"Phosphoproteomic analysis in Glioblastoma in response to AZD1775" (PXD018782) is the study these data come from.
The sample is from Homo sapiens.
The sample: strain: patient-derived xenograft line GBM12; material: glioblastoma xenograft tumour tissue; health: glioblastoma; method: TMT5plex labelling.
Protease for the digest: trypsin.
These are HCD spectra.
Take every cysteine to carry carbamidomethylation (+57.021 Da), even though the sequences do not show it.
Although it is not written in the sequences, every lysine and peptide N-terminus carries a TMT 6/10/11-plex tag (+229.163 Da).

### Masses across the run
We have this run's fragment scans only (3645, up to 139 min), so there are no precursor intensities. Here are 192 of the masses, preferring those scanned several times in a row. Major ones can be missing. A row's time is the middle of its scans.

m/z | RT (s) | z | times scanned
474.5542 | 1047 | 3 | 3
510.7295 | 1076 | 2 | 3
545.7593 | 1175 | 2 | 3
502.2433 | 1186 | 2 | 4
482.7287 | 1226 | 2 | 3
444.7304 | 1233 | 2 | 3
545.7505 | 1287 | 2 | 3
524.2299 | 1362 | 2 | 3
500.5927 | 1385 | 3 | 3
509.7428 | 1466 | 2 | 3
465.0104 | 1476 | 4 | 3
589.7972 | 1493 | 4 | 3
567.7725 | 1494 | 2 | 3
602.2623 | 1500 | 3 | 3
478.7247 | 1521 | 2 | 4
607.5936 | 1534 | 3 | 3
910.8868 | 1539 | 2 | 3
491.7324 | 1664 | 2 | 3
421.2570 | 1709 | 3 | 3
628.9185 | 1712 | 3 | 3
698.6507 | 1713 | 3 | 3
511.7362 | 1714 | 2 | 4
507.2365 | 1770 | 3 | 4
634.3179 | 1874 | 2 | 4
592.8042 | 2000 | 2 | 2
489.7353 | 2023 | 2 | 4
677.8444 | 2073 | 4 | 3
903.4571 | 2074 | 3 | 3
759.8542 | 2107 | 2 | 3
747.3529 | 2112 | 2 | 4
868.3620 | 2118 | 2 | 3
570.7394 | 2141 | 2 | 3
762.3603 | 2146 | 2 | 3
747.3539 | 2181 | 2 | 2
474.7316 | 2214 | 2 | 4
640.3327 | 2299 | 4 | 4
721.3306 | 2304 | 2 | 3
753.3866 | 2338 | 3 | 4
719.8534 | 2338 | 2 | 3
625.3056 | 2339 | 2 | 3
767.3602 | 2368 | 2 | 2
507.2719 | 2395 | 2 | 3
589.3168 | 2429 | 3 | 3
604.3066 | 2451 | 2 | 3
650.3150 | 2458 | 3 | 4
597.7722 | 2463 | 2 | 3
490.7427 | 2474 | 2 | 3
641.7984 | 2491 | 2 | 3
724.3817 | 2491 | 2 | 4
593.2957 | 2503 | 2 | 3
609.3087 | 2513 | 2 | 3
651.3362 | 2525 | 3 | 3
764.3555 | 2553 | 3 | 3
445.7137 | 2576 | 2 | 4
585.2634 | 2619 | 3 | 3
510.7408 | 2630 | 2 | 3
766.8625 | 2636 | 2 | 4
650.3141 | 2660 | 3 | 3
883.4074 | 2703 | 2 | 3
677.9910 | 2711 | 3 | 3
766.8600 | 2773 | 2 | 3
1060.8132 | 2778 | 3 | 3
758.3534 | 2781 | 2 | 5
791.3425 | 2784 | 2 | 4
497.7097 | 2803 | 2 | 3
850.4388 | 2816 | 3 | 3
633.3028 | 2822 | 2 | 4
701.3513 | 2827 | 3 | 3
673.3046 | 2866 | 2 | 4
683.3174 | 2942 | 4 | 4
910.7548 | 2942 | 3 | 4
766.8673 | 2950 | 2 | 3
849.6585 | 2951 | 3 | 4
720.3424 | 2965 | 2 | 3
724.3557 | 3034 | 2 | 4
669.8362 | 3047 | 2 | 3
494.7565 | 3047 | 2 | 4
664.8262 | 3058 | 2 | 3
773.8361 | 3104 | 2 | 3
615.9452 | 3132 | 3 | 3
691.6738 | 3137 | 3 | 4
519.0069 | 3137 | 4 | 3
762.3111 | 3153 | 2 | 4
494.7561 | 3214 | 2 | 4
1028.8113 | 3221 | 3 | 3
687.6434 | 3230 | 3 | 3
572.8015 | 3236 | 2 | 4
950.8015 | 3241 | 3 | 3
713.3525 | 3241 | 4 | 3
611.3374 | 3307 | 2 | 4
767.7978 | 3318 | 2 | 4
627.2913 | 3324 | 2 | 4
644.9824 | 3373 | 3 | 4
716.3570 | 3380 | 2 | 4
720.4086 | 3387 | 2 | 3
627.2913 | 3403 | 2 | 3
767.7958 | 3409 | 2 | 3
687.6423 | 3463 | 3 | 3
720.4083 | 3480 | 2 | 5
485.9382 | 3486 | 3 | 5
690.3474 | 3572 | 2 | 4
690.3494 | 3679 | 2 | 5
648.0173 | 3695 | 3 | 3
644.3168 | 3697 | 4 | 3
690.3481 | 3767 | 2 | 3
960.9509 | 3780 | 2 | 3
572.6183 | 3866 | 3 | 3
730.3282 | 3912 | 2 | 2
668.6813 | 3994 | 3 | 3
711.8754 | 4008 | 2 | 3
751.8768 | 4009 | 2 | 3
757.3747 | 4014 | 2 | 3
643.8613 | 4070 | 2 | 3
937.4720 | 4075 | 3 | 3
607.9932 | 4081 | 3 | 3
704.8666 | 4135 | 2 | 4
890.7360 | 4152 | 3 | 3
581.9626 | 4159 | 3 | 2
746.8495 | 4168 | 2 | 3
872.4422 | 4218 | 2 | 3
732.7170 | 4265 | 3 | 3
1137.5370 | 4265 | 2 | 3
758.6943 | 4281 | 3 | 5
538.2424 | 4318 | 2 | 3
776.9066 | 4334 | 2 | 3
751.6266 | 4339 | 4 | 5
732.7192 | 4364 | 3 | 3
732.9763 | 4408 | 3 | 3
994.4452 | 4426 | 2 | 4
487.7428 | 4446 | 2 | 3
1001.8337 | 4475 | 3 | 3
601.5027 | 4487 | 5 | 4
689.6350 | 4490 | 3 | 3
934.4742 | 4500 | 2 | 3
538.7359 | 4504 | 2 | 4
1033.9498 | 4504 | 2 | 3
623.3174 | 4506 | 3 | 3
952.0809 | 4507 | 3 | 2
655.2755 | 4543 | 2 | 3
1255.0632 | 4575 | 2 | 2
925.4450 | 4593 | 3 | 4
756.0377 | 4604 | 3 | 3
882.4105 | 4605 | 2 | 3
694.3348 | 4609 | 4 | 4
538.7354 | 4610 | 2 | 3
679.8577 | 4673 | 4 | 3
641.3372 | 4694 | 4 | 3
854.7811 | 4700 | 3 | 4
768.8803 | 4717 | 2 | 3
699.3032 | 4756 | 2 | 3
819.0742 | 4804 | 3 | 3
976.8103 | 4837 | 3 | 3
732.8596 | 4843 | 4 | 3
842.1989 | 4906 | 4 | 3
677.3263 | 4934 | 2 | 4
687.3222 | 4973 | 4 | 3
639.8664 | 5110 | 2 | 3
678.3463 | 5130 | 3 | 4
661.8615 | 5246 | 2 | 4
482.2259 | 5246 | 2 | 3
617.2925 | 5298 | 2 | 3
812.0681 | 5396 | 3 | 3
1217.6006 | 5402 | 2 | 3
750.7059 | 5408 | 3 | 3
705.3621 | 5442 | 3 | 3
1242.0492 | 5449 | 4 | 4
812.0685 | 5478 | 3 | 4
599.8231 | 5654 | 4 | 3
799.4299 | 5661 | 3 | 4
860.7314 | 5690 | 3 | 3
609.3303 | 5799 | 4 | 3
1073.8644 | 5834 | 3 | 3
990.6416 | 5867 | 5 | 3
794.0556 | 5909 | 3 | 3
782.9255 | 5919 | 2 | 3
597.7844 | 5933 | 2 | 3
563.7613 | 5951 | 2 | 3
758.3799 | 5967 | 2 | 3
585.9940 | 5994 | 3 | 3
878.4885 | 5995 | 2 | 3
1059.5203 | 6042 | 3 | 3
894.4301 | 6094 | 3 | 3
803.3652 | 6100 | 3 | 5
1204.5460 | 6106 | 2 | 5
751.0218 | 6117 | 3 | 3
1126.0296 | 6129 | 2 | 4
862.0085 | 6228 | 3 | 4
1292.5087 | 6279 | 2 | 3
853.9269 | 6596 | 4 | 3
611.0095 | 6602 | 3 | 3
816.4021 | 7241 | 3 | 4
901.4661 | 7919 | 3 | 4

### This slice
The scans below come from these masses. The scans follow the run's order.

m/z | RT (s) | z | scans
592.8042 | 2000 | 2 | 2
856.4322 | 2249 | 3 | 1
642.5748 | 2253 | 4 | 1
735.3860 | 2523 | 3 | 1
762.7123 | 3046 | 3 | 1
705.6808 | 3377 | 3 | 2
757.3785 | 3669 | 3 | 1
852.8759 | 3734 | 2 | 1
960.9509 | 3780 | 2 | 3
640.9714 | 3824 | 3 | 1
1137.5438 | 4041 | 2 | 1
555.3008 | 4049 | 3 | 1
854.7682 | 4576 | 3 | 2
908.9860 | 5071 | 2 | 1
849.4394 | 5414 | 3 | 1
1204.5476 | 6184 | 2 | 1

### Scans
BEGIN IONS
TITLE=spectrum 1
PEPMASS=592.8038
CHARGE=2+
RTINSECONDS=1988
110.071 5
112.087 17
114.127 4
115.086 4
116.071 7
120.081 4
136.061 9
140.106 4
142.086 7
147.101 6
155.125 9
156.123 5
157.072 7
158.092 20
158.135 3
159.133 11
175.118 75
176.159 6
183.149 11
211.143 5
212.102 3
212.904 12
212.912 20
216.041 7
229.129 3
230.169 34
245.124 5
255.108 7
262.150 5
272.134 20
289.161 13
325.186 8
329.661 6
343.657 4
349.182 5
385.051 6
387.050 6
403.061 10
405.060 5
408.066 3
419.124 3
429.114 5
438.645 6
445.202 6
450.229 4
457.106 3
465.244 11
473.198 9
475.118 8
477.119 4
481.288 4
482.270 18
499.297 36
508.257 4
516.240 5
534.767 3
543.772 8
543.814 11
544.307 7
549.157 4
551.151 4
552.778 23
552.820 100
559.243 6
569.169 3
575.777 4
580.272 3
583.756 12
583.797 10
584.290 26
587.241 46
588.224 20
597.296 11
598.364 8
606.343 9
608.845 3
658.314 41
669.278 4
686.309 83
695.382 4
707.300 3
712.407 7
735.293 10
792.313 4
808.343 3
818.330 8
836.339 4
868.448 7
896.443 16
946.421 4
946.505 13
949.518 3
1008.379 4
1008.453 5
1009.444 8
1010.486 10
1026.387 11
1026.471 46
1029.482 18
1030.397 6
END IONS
Fragment annotation:
| m/z | ion |
|---|---|
| 175.12 | y1 |
| 289.16 | y2 |
| 499.30 | y4 |
| 598.36 | y5 |
| 712.41 | y6 |
| 473.20 | b1 |
| 587.24 | b2 |
| 686.31 | b3 |
| 896.44 | b5 |
| 1010.49 | b6 |
| 158.09 | y1-NH3 |
| 272.13 | y2-NH3 |
| 481.29 | y4-H2O |
| 482.27 | y4-NH3 |
| 695.38 | y6-NH3 |
| 669.28 | b3-NH3 |
| 445.20 | a1 |
| 559.24 | a2 |
| 658.31 | a3 |
| 868.45 | a5 |
| 543.81 | parent-H3PO4²⁺ |
| 583.80 | parent-H2O²⁺ |
| 584.29 | parent-NH3²⁺ |
| 325.19 | internal PLN |
| 112.09 | imm(R-NH3) |
| 216.04 | imm(Y(ph)) |
| 230.17 | cleaved tag |
Candidate peptides:
1) Y[Phospho]NVPLNR 0.99

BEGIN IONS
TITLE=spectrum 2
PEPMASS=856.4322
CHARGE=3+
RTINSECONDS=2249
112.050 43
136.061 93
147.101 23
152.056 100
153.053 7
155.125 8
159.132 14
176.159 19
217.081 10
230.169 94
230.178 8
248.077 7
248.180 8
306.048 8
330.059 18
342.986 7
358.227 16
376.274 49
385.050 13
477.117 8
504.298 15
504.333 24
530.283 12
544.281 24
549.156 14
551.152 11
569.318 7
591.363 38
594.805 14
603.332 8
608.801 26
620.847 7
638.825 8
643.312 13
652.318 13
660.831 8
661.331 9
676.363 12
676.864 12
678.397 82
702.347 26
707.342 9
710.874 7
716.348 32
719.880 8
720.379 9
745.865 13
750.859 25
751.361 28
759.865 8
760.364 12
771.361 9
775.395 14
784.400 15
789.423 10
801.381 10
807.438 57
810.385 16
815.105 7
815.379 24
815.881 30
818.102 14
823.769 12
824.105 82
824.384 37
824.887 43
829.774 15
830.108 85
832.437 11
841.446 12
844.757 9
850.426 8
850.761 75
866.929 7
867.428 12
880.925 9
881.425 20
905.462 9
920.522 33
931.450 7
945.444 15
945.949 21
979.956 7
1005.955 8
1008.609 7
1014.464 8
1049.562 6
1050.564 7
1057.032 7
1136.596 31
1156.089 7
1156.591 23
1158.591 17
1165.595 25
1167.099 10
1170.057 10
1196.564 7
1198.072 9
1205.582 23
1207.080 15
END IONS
Fragment annotation:
| m/z | ion |
|---|---|
| 376.27 | y1 |
| 504.33 | y2 |
| 591.36 | y3 |
| 678.40 | y4 |
| 807.44 | y5 |
| 920.52 | y6 |
| 1049.56 | y7 |
| 1136.60 | y8 |
| 358.23 | b1 |
| 544.28 | b4²⁺ |
| 608.80 | b5²⁺ |
| 652.32 | b6²⁺ |
| 716.35 | b7²⁺ |
| 759.87 | b8²⁺ |
| 824.38 | b9²⁺ |
| 880.93 | b10²⁺ |
| 945.44 | b11²⁺ |
| 789.42 | y5-H2O |
| 643.31 | b6-H2O²⁺ |
| 707.34 | b7-H2O²⁺ |
| 750.86 | b8-H2O²⁺ |
| 815.38 | b9-H2O²⁺ |
| 979.96 | b12-H2O²⁺ |
| 823.77 | parent-H3PO4³⁺ |
| 850.43 | parent-H2O³⁺ |
| 850.76 | parent-NH3³⁺ |
| 230.17 | cleaved tag |
| 751.36 | b8-H2O²⁺ 13C |
| 760.36 | b8²⁺ 13C |
| 815.88 | b9-H2O²⁺ 13C |
| 824.89 | b9²⁺ 13C |
| 945.95 | b11²⁺ 13C |
| 1050.56 | y7 13C |
Candidate peptides:
1) QKY[Phospho]EESQSELESSQK 0.98

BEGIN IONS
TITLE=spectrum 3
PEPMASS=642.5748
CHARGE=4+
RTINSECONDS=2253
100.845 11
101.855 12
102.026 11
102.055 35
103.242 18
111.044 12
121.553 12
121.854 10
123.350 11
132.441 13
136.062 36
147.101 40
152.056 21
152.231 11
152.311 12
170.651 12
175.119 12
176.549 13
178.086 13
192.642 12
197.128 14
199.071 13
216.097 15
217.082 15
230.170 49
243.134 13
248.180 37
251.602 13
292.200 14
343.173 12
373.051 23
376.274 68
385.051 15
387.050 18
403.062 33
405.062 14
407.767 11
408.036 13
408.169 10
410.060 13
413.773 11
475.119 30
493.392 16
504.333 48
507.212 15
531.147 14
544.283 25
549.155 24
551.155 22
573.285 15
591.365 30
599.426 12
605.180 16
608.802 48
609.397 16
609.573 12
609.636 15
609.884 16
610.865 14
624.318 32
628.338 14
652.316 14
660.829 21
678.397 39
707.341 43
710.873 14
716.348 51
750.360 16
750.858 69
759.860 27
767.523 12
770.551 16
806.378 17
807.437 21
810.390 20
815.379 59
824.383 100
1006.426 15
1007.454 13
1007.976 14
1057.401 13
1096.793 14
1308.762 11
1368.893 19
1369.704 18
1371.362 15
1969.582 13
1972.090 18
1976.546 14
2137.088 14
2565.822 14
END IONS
Same neutral mass as scan 2, in a different charge state and at about the same time. Recurring here: that scan's b7²⁺, b8²⁺, b9²⁺, y1, y2, y3, y4 and y5.
Fragment annotation:
| m/z | ion |
|---|---|
| 376.27 | y1 |
| 504.33 | y2 |
| 591.37 | y3 |
| 678.40 | y4 |
| 807.44 | y5 |
| 544.28 | b4²⁺ |
| 608.80 | b5²⁺ |
| 652.32 | b6²⁺ |
| 716.35 | b7²⁺ |
| 759.86 | b8²⁺ |
| 824.38 | b9²⁺ |
| 624.32 | y9-NH3²⁺ |
| 707.34 | b7-H2O²⁺ |
| 750.86 | b8-H2O²⁺ |
| 815.38 | b9-H2O²⁺ |
| 102.06 | imm(E) |
| 230.17 | cleaved tag |
Candidate peptides:
1) QKY[Phospho]EESQSELESSQK 0.99

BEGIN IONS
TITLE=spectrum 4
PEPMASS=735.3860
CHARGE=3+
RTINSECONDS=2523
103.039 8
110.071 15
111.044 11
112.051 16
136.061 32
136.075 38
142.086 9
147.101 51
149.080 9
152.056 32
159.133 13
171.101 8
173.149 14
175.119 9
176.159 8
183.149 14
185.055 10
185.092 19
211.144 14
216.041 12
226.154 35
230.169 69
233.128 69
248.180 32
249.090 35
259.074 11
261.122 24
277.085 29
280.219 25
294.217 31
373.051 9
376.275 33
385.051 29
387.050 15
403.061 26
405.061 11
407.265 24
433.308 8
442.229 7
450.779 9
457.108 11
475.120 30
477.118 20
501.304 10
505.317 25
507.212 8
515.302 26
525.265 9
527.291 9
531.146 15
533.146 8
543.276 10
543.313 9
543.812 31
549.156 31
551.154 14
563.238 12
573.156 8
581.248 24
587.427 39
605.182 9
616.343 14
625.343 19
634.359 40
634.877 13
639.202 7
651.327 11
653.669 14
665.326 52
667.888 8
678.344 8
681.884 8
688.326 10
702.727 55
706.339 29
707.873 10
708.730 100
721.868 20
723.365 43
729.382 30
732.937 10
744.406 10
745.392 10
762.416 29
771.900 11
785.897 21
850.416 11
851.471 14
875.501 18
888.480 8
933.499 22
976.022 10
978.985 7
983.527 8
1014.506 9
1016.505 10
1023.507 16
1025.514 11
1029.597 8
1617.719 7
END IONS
Fragment annotation:
| m/z | ion |
|---|---|
| 376.28 | y1 |
| 505.32 | y2 |
| 634.36 | y3 |
| 762.42 | y4 |
| 875.50 | y5 |
| 1617.72 | y11 |
| 587.43 | b1 |
| 294.22 | b1²⁺ |
| 407.27 | b3²⁺ |
| 450.78 | b4²⁺ |
| 1029.60 | b5 |
| 515.30 | b5²⁺ |
| 543.81 | b6²⁺ |
| 665.33 | b7²⁺ |
| 721.87 | b8²⁺ |
| 785.90 | b9²⁺ |
| 850.42 | b10²⁺ |
| 616.34 | y3-H2O |
| 744.41 | y4-H2O |
| 745.39 | y4-NH3 |
| 702.73 | parent-H3PO4³⁺ |
| 729.38 | parent-H2O³⁺ |
| 136.08 | imm(Y) |
| 216.04 | imm(Y(ph)) |
| 230.17 | cleaved tag |
Candidate peptides:
1) KPESEGY[Phospho]LQEEK 0.99

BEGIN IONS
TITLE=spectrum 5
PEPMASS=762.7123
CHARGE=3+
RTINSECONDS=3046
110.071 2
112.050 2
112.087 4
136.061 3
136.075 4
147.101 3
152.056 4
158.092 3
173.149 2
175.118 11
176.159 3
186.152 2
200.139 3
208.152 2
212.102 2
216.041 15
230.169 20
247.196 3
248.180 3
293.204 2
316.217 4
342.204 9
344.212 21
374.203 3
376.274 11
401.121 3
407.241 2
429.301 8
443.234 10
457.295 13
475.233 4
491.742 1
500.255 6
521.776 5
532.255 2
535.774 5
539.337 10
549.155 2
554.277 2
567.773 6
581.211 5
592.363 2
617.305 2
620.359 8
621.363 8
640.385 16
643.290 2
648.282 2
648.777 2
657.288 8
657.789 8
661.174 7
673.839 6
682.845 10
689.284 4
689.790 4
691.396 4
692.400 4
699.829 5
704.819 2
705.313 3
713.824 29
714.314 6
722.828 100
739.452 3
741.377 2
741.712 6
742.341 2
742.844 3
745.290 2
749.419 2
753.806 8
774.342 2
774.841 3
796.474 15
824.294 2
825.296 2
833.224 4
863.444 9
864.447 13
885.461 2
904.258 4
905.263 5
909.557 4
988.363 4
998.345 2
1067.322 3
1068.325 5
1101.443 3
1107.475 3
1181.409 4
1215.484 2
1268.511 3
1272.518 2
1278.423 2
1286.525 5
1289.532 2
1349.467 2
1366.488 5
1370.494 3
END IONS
Fragment annotation:
| m/z | ion |
|---|---|
| 376.27 | y1 |
| 539.34 | y2 |
| 640.39 | y3 |
| 739.45 | y4 |
| 796.47 | y5 |
| 909.56 | y6 |
| 374.20 | b4²⁺ |
| 475.23 | b6²⁺ |
| 532.26 | b7²⁺ |
| 567.77 | b8²⁺ |
| 689.28 | b9²⁺ |
| 774.34 | b11²⁺ |
| 885.46 | b6-CH4SO |
| 741.38 | parent-CH4SO³⁺ |
| 112.09 | imm(R-NH3) |
| 136.08 | imm(Y) |
| 216.04 | imm(Y(ph)) |
| 230.17 | cleaved tag |
| 689.79 | b9²⁺ 13C |
| 774.84 | b11²⁺ 13C |
Candidate peptides:
1) M[Oxidation]RVDSDNAY[Phospho]IGVTYK 0.90

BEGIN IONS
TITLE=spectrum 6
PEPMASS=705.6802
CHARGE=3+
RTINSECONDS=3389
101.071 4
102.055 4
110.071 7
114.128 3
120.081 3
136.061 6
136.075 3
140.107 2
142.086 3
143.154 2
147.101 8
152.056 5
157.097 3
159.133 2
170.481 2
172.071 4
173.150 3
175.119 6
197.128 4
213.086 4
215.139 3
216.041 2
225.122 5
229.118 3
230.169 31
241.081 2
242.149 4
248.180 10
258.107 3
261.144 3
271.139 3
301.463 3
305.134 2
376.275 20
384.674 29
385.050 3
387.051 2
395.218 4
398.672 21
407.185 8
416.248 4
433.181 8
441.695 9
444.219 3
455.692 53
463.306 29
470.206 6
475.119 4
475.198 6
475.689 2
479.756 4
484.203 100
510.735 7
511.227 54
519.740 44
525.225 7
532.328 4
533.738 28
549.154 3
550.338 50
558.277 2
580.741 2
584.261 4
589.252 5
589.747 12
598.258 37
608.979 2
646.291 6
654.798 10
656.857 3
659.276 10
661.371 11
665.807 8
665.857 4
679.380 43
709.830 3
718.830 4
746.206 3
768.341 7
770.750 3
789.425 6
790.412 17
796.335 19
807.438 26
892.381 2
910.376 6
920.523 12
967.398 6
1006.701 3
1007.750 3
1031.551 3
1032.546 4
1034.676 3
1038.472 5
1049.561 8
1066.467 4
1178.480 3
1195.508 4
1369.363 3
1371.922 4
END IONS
Fragment annotation:
| m/z | ion |
|---|---|
| 376.28 | y1 |
| 463.31 | y2 |
| 550.34 | y3 |
| 679.38 | y4 |
| 807.44 | y5 |
| 920.52 | y6 |
| 1049.56 | y7 |
| 416.25 | b1 |
| 659.28 | b2 |
| 796.34 | b3 |
| 398.67 | b3²⁺ |
| 910.38 | b4 |
| 455.69 | b4²⁺ |
| 967.40 | b5 |
| 484.20 | b5²⁺ |
| 1066.47 | b6 |
| 533.74 | b6²⁺ |
| 1195.51 | b7 |
| 598.26 | b7²⁺ |
| 654.80 | b8²⁺ |
| 718.83 | b9²⁺ |
| 532.33 | y3-H2O |
| 661.37 | y4-H2O |
| 789.43 | y5-H2O |
| 790.41 | y5-NH3 |
| 395.22 | y5-H2O²⁺ |
| 1031.55 | y7-H2O |
| 1032.55 | y7-NH3 |
| 475.20 | b5-H2O²⁺ |
| 475.69 | b5-NH3²⁺ |
| 525.23 | b6-NH3²⁺ |
| 1178.48 | b7-NH3 |
| 589.25 | b7-H2O²⁺ |
| 589.75 | b7-NH3²⁺ |
| 646.29 | b8-NH3²⁺ |
| 709.83 | b9-H2O²⁺ |
| 768.34 | a3 |
| 1038.47 | a6 |
| 157.10 | internal GV |
| 172.07 | internal NG |
| 229.12 | internal VE |
| 242.15 | internal LQ |
| 258.11 | internal QE |
| 271.14 | internal NGV |
| 101.07 | imm(Q) |
| 102.06 | imm(E) |
| 110.07 | imm(H) |
| 136.08 | imm(Y) |
| 216.04 | imm(Y(ph)) |
| 230.17 | cleaved tag |
Candidate peptides:
1) WY[Phospho]HNGVELQESSK 0.99

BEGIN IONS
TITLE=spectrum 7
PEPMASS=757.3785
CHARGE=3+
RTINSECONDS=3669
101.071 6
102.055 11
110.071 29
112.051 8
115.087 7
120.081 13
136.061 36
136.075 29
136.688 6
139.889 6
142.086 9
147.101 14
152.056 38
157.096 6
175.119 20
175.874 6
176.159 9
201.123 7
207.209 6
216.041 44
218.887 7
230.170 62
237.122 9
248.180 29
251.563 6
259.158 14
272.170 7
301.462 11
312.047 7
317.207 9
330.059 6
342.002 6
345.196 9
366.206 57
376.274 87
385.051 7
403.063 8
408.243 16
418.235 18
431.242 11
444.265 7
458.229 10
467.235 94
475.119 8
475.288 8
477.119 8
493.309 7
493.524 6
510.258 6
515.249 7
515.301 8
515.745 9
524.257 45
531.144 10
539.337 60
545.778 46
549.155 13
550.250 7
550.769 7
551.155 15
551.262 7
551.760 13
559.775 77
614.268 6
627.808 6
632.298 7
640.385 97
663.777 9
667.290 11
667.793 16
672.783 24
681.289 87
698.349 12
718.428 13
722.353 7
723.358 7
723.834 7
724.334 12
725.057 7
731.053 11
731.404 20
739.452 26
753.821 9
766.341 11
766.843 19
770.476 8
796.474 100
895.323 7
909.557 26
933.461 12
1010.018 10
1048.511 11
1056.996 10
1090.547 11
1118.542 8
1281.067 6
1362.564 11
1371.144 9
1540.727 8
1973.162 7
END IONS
Compared with scan 5, this peptide measures about 16.00 Da lighter. The peaks in common include scan 5's y1, y2, y3, y4, y5 and y6. Moved by the same mass, divided by the ion's charge: that scan's b4²⁺ to 366.21, b6²⁺ to 467.24, b7²⁺ to 524.26, b8²⁺ to 559.78, b9²⁺ to 681.29.
Fragment annotation:
| m/z | ion |
|---|---|
| 376.27 | y1 |
| 539.34 | y2 |
| 640.39 | y3 |
| 739.45 | y4 |
| 796.47 | y5 |
| 909.56 | y6 |
| 259.16 | b2²⁺ |
| 731.40 | b4 |
| 366.21 | b4²⁺ |
| 933.46 | b6 |
| 467.24 | b6²⁺ |
| 524.26 | b7²⁺ |
| 1118.54 | b8 |
| 559.78 | b8²⁺ |
| 681.29 | b9²⁺ |
| 766.34 | b11²⁺ |
| 458.23 | b6-H2O²⁺ |
| 515.25 | b7-H2O²⁺ |
| 515.75 | b7-NH3²⁺ |
| 550.77 | b8-H2O²⁺ |
| 551.26 | b8-NH3²⁺ |
| 672.78 | b9-NH3²⁺ |
| 1090.55 | a8 |
| 157.10 | internal GV |
| 201.12 | internal VT |
| 136.08 | imm(Y) |
| 216.04 | imm(Y(ph)) |
| 230.17 | cleaved tag |
| 766.84 | b11²⁺ 13C |
Candidate peptides:
1) MRVDSDNAY[Phospho]IGVTYK 0.99

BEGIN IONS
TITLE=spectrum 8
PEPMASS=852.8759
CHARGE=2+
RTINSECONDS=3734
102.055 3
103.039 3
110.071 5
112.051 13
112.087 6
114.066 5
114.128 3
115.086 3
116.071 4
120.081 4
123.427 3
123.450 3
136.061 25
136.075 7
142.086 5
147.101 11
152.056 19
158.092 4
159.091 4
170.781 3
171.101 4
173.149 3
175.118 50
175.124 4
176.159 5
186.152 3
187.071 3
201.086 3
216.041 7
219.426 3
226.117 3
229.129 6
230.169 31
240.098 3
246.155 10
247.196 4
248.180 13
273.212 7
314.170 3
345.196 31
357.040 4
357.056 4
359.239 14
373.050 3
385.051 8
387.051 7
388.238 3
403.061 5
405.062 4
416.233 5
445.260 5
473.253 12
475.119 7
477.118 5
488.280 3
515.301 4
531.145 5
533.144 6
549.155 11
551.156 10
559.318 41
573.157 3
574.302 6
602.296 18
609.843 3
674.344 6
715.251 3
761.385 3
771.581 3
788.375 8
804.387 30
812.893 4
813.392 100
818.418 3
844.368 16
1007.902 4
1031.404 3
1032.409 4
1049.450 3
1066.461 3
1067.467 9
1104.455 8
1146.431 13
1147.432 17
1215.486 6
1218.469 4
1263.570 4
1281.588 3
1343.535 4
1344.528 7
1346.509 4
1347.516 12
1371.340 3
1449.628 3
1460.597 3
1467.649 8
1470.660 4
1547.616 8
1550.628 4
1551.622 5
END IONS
Fragment annotation:
| m/z | ion |
|---|---|
| 175.12 | y1 |
| 246.16 | y2 |
| 359.24 | y3 |
| 488.28 | y4 |
| 559.32 | y5 |
| 674.34 | y6 |
| 345.20 | b1 |
| 473.25 | b2 |
| 602.30 | b3 |
| 788.38 | b4 |
| 1031.40 | b5 |
| 1146.43 | b6 |
| 1346.51 | b8 |
| 158.09 | y1-NH3 |
| 229.13 | y2-NH3 |
| 1343.54 | y10-NH3 |
| 445.26 | a2 |
| 574.30 | a3 |
| 844.37 | parent-NH3²⁺ |
| 314.17 | internal AEI |
| 102.06 | imm(E) |
| 112.09 | imm(R-NH3) |
| 136.08 | imm(Y) |
| 159.09 | imm(W) |
| 216.04 | imm(Y(ph)) |
| 230.17 | cleaved tag |
| 1032.41 | b5 13C |
| 1147.43 | b6 13C |
| 1344.53 | y10-NH3 13C |
Candidate peptides:
1) DQEWY[Phospho]DAEIAR 0.99

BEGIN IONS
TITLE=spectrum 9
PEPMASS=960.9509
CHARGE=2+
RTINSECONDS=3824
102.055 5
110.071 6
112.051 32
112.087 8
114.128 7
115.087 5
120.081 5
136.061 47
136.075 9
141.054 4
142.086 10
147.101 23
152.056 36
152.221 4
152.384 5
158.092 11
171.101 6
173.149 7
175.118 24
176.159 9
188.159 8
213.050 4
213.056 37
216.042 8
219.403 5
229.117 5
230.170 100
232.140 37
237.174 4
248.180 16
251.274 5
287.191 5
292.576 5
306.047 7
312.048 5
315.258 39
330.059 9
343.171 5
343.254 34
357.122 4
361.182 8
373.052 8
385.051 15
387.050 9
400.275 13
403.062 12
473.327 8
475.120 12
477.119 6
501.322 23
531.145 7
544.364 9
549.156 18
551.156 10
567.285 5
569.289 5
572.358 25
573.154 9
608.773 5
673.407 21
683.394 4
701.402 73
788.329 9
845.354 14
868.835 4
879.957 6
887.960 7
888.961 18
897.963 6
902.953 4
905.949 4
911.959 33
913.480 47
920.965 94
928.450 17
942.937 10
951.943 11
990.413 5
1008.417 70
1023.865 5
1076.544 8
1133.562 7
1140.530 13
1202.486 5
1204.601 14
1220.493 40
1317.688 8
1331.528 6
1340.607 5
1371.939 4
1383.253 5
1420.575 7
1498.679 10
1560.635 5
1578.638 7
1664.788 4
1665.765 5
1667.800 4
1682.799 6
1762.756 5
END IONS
Fragment annotation:
| m/z | ion |
|---|---|
| 175.12 | y1 |
| 232.14 | y2 |
| 361.18 | y3 |
| 788.33 | y6 |
| 845.35 | y7 |
| 1008.42 | y8 |
| 1220.49 | y10 |
| 1420.58 | y12 |
| 1578.64 | y14 |
| 343.25 | b1 |
| 400.28 | b2 |
| 501.32 | b3 |
| 572.36 | b4 |
| 701.40 | b5 |
| 913.48 | b7 |
| 1076.54 | b8 |
| 1133.56 | b9 |
| 1204.60 | b10 |
| 1317.69 | b11 |
| 158.09 | y1-NH3 |
| 343.17 | y3-H2O |
| 990.41 | y8-H2O |
| 1202.49 | y10-H2O |
| 1331.53 | y11-H2O |
| 1560.64 | y14-H2O |
| 683.39 | b5-H2O |
| 315.26 | a1 |
| 473.33 | a3 |
| 544.36 | a4 |
| 673.41 | a5 |
| 911.96 | parent-H3PO4²⁺ |
| 951.94 | parent-H2O²⁺ |
| 357.12 | internal LY[Phospho] |
| 102.06 | imm(E) |
| 112.09 | imm(R-NH3) |
| 136.08 | imm(Y) |
| 216.04 | imm(Y(ph)) |
| 230.17 | cleaved tag |
Candidate peptides:
1) IGTAEPDYGALY[Phospho]EGR 0.99

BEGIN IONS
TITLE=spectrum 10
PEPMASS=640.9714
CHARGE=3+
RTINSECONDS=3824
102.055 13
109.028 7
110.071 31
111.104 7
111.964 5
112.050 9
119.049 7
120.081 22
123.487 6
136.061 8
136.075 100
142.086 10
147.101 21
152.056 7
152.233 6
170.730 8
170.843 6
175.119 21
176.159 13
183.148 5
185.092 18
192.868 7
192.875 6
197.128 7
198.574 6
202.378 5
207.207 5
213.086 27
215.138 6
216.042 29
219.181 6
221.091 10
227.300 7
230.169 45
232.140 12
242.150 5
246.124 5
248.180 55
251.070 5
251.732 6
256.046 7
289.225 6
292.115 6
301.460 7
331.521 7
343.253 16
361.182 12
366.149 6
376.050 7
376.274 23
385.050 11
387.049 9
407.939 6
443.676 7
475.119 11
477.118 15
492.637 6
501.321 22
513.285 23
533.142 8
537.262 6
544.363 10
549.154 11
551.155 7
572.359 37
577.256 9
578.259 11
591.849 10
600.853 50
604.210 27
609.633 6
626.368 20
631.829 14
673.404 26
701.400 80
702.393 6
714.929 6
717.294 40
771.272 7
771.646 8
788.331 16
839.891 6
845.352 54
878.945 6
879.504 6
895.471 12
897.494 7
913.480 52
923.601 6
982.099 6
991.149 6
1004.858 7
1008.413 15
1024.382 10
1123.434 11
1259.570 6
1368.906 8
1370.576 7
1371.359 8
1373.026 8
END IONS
The same neutral mass as scan 9, in a different charge state and at about the same time. The peaks in common include scan 9's b5, b7, y1, y2, y3, y6, y7 and y8.
Fragment annotation:
| m/z | ion |
|---|---|
| 175.12 | y1 |
| 232.14 | y2 |
| 361.18 | y3 |
| 604.21 | y4 |
| 717.29 | y5 |
| 788.33 | y6 |
| 845.35 | y7 |
| 1008.41 | y8 |
| 1123.43 | y9 |
| 343.25 | b1 |
| 501.32 | b3 |
| 572.36 | b4 |
| 701.40 | b5 |
| 913.48 | b7 |
| 895.47 | b7-H2O |
| 544.36 | a4 |
| 673.40 | a5 |
| 242.15 | internal GAL |
| 102.06 | imm(E) |
| 136.08 | imm(Y) |
| 216.04 | imm(Y(ph)) |
| 230.17 | cleaved tag |
Candidate peptides:
1) IGTAEPDYGALY[Phospho]EGR 0.99

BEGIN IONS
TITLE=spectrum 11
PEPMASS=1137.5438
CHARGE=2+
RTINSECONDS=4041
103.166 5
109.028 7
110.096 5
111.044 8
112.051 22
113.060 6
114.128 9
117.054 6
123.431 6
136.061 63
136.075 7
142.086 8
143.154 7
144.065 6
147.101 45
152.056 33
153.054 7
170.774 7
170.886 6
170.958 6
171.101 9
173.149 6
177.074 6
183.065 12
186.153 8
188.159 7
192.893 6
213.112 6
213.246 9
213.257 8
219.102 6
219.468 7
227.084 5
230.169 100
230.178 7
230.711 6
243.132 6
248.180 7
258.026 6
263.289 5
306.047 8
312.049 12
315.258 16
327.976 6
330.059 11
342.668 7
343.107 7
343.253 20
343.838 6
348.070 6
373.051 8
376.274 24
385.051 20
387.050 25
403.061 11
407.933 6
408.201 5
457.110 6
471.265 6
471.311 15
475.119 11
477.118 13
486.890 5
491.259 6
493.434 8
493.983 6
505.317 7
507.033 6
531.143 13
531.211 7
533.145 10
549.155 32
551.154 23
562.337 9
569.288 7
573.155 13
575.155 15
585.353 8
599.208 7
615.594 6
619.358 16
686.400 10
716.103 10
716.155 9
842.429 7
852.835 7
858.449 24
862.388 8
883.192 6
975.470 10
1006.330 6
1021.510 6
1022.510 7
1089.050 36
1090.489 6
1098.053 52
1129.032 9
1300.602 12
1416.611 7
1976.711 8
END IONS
Fragment annotation:
| m/z | ion |
|---|---|
| 376.27 | y1 |
| 505.32 | y2 |
| 562.34 | y3 |
| 619.36 | y4 |
| 862.39 | y5 |
| 975.47 | y6 |
| 1090.49 | y7 |
| 1416.61 | y9 |
| 343.25 | b1 |
| 471.31 | b2 |
| 585.35 | b3 |
| 686.40 | b4 |
| 858.45 | b6 |
| 1021.51 | b7 |
| 315.26 | a1 |
| 1129.03 | parent-NH3²⁺ |
| 136.08 | imm(Y) |
| 230.17 | cleaved tag |
| 1022.51 | b7 13C |
Candidate peptides:
1) IQNTGDYYDLY[Phospho]GGEK 0.99

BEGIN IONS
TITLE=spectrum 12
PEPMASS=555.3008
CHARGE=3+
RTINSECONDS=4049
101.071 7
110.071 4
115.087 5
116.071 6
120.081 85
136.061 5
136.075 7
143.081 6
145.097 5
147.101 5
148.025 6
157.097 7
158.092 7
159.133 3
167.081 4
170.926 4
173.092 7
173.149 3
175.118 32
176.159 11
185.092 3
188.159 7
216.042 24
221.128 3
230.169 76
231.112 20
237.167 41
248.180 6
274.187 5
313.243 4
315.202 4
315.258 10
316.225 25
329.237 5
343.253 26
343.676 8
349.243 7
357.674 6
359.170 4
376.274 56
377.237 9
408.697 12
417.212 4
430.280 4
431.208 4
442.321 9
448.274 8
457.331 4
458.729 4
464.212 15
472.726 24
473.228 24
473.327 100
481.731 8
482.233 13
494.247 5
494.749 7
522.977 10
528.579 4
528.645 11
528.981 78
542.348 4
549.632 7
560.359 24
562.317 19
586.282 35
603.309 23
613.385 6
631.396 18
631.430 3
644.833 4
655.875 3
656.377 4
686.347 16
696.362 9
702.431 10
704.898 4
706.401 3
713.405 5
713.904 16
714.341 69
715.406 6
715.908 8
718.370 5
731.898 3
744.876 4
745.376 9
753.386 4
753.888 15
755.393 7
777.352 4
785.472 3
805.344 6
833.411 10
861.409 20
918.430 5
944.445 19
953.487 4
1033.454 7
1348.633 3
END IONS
Fragment annotation:
| m/z | ion |
|---|---|
| 376.27 | y1 |
| 473.33 | y2 |
| 237.17 | y2²⁺ |
| 560.36 | y3 |
| 631.40 | y4 |
| 702.43 | y5 |
| 343.25 | b1 |
| 586.28 | b2 |
| 714.34 | b3 |
| 861.41 | b4 |
| 542.35 | y3-H2O |
| 613.39 | y4-H2O |
| 785.47 | y6-H2O |
| 944.45 | b5-H2O |
| 315.26 | a1 |
| 686.35 | a3 |
| 833.41 | a4 |
| 115.09 | internal AA-CO |
| 143.08 | internal AA |
| 145.10 | internal TA-CO |
| 157.10 | internal SP-CO |
| 167.08 | internal SP-H2O |
| 173.09 | internal TA |
| 185.09 | internal SP |
| 101.07 | imm(Q) |
| 120.08 | imm(F) |
| 136.08 | imm(Y) |
| 216.04 | imm(Y(ph)) |
| 230.17 | cleaved tag |
Candidate peptides:
1) IY[Phospho]QFTAASPK 0.99

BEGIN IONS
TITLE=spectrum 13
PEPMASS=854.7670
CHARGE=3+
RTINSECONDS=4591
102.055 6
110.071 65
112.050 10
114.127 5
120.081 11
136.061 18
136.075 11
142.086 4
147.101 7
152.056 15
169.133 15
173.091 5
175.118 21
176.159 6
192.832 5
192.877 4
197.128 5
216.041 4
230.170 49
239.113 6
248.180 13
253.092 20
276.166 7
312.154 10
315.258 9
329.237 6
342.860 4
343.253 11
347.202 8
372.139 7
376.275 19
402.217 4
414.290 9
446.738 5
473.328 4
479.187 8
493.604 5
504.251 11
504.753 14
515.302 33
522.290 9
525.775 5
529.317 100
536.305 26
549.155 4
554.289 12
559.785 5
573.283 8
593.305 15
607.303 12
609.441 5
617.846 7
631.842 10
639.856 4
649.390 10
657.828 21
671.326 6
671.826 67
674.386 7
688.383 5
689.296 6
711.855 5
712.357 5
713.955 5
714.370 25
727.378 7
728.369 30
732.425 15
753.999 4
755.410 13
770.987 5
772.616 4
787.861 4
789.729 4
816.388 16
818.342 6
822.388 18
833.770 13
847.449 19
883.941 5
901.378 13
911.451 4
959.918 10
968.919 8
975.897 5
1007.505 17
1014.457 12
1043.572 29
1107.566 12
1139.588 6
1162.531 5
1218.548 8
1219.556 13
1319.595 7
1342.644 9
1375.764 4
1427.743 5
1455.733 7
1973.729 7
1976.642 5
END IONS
Fragment annotation:
| m/z | ion |
|---|---|
| 376.28 | y1 |
| 536.31 | y2 |
| 649.39 | y3 |
| 911.45 | y5 |
| 1107.57 | y7 |
| 554.29 | y7²⁺ |
| 525.78 | b4²⁺ |
| 607.30 | b5²⁺ |
| 1342.64 | b6 |
| 671.83 | b6²⁺ |
| 1455.73 | b7 |
| 728.37 | b7²⁺ |
| 883.94 | b10²⁺ |
| 732.43 | y4-CH4SO |
| 847.45 | y5-CH4SO |
| 1043.57 | y7-CH4SO |
| 522.29 | y7-CH4SO²⁺ |
| 1427.74 | a7 |
| 102.06 | imm(E) |
| 136.08 | imm(Y) |
| 216.04 | imm(Y(ph)) |
| 230.17 | cleaved tag |
Candidate peptides:
1) YKY[Phospho]GYEIPVDM[Oxidation]LCK 0.60
2) Y[Phospho]KYGYEIPVDM[Oxidation]LCK 0.35

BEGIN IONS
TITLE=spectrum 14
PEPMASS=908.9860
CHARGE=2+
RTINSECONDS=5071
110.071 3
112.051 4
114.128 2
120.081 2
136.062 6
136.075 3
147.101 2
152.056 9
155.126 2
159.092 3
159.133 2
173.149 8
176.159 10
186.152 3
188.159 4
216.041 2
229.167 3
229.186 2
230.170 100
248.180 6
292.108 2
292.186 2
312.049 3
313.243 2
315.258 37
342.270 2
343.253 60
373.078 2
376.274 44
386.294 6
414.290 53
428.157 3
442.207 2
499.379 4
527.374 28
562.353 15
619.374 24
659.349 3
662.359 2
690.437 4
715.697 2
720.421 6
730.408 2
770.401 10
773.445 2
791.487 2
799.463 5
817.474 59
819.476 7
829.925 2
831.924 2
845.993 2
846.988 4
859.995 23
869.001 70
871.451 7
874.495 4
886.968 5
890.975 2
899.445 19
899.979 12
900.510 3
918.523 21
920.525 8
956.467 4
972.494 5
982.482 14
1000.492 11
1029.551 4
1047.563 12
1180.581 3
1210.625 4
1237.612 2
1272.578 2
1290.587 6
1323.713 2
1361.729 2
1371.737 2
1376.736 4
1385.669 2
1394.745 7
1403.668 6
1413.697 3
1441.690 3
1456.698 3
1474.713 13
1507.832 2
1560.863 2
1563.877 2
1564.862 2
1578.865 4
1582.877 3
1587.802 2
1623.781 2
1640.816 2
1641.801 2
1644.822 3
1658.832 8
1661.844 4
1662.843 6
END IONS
Fragment annotation:
| m/z | ion |
|---|---|
| 376.27 | y1 |
| 562.35 | y2 |
| 619.37 | y3 |
| 720.42 | y4 |
| 817.47 | y5 |
| 918.52 | y6 |
| 1047.56 | y7 |
| 1290.59 | y8 |
| 1403.67 | y9 |
| 1474.71 | y10 |
| 343.25 | b1 |
| 414.29 | b2 |
| 527.37 | b3 |
| 770.40 | b4 |
| 899.45 | b5 |
| 1000.49 | b6 |
| 1441.69 | b10 |
| 799.46 | y5-H2O |
| 900.51 | y6-H2O |
| 1029.55 | y7-H2O |
| 1272.58 | y8-H2O |
| 1385.67 | y9-H2O |
| 1456.70 | y10-H2O |
| 982.48 | b6-H2O |
| 1180.58 | b8-H2O |
| 1237.61 | b9-H2O |
| 315.26 | a1 |
| 386.29 | a2 |
| 499.38 | a3 |
| 871.45 | a5 |
| 972.49 | a6 |
| 1413.70 | a10 |
| 860.00 | parent-H3PO4²⁺ |
| 899.98 | parent-H2O²⁺ |
| 373.08 | internal Y[Phospho]E |
| 428.16 | internal ALY[Phospho] |
| 442.21 | internal PTGW |
| 136.08 | imm(Y) |
| 159.09 | imm(W) |
| 216.04 | imm(Y(ph)) |
| 230.17 | cleaved tag |
Candidate peptides:
1) IALY[Phospho]ETPTGWK 0.99

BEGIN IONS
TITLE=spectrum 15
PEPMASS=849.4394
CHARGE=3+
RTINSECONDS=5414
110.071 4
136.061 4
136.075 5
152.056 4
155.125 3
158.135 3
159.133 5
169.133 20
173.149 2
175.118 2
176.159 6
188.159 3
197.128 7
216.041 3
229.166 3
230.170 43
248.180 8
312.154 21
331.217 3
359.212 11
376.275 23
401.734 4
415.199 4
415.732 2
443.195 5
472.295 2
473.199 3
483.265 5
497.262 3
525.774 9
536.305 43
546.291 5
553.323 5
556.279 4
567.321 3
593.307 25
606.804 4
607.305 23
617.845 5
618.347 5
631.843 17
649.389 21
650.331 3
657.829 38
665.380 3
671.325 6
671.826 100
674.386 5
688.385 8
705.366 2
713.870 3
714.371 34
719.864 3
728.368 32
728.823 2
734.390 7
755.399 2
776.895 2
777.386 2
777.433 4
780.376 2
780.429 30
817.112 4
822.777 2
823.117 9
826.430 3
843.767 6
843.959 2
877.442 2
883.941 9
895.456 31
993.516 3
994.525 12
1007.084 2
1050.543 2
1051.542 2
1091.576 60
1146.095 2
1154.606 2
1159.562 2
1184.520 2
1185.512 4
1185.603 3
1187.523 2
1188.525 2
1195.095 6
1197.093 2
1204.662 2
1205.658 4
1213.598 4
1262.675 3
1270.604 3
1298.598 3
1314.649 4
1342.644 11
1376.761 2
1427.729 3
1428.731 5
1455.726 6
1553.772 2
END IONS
Fragment annotation:
| m/z | ion |
|---|---|
| 376.28 | y1 |
| 536.31 | y2 |
| 649.39 | y3 |
| 780.43 | y4 |
| 895.46 | y5 |
| 994.53 | y6 |
| 1091.58 | y7 |
| 546.29 | y7²⁺ |
| 1204.66 | y8 |
| 1553.77 | y11 |
| 473.20 | b1 |
| 415.73 | b2²⁺ |
| 993.52 | b3 |
| 497.26 | b3²⁺ |
| 1050.54 | b4 |
| 525.77 | b4²⁺ |
| 1213.60 | b5 |
| 607.31 | b5²⁺ |
| 1342.64 | b6 |
| 671.83 | b6²⁺ |
| 1455.73 | b7 |
| 728.37 | b7²⁺ |
| 776.90 | b8²⁺ |
| 826.43 | b9²⁺ |
| 883.94 | b10²⁺ |
| 877.44 | y5-H2O |
| 1185.60 | a5 |
| 1314.65 | a6 |
| 1427.73 | a7 |
| 843.77 | parent-NH3³⁺ |
| 169.13 | internal PV-CO |
| 197.13 | internal PV |
| 312.15 | internal PVD |
| 443.20 | internal PVDM |
| 556.28 | internal PVDML |
| 136.08 | imm(Y) |
| 216.04 | imm(Y(ph)) |
| 230.17 | cleaved tag |
| 1051.54 | b4 13C |
| 1428.73 | a7 13C |
Candidate peptides:
1) Y[Phospho]KYGYEIPVDMLCK 0.90
2) YKY[Phospho]GYEIPVDMLCK 0.05

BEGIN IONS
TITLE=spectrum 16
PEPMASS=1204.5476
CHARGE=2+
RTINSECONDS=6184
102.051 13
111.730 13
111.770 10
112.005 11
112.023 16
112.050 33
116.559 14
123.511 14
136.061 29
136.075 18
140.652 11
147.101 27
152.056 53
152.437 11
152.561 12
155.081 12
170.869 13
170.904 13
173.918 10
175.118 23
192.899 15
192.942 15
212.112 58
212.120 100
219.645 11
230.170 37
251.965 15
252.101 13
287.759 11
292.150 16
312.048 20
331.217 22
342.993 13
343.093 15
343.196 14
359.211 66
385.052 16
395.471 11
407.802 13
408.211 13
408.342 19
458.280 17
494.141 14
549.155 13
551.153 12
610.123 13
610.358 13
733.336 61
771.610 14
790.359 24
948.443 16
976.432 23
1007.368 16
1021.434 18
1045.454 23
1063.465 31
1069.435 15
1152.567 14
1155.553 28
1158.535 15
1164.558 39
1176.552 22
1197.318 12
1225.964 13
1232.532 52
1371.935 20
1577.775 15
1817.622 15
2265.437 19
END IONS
Fragment annotation:
| m/z | ion |
|---|---|
| 175.12 | y1 |
| 1021.43 | y7 |
| 1232.53 | y9 |
| 359.21 | b1 |
| 458.28 | b2 |
| 733.34 | b4 |
| 790.36 | b5 |
| 976.43 | b6 |
| 1063.47 | b7 |
| 1176.55 | b8 |
| 1045.45 | b7-H2O |
| 1158.54 | b8-H2O |
| 331.22 | a1 |
| 948.44 | a6 |
| 1155.55 | parent-H3PO4²⁺ |
| 136.08 | imm(Y) |
| 230.17 | cleaved tag |
Candidate peptides:
1) EVCDGWSLPNPEY[Phospho]YTLR 0.45
2) EVCDGWSLPNPEYY[Phospho]TLR 0.45
3) EVCDGWSLPNPEYYT[Phospho]LR 0.10

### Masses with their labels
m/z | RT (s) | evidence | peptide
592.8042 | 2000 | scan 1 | Y[Phospho]NVPLNR
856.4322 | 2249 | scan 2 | QKY[Phospho]EESQSELESSQK
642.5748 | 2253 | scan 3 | QKY[Phospho]EESQSELESSQK
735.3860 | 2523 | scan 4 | KPESEGY[Phospho]LQEEK
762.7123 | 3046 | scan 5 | M[Oxidation]RVDSDNAY[Phospho]IGVTYK
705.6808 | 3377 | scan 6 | WY[Phospho]HNGVELQESSK
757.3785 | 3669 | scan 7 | MRVDSDNAY[Phospho]IGVTYK
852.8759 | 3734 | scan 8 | DQEWY[Phospho]DAEIAR
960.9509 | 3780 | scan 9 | IGTAEPDYGALY[Phospho]EGR
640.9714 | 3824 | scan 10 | IGTAEPDYGALY[Phospho]EGR
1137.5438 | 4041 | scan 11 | IQNTGDYYDLY[Phospho]GGEK
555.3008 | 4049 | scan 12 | IY[Phospho]QFTAASPK
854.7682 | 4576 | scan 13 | YKY[Phospho]GYEIPVDM[Oxidation]LCK (site uncertain)
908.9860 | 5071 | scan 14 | IALY[Phospho]ETPTGWK
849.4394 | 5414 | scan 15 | Y[Phospho]KYGYEIPVDMLCK (site uncertain)
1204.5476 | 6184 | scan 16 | EVCDGWSLPNPEY[Phospho]YTLR (site uncertain)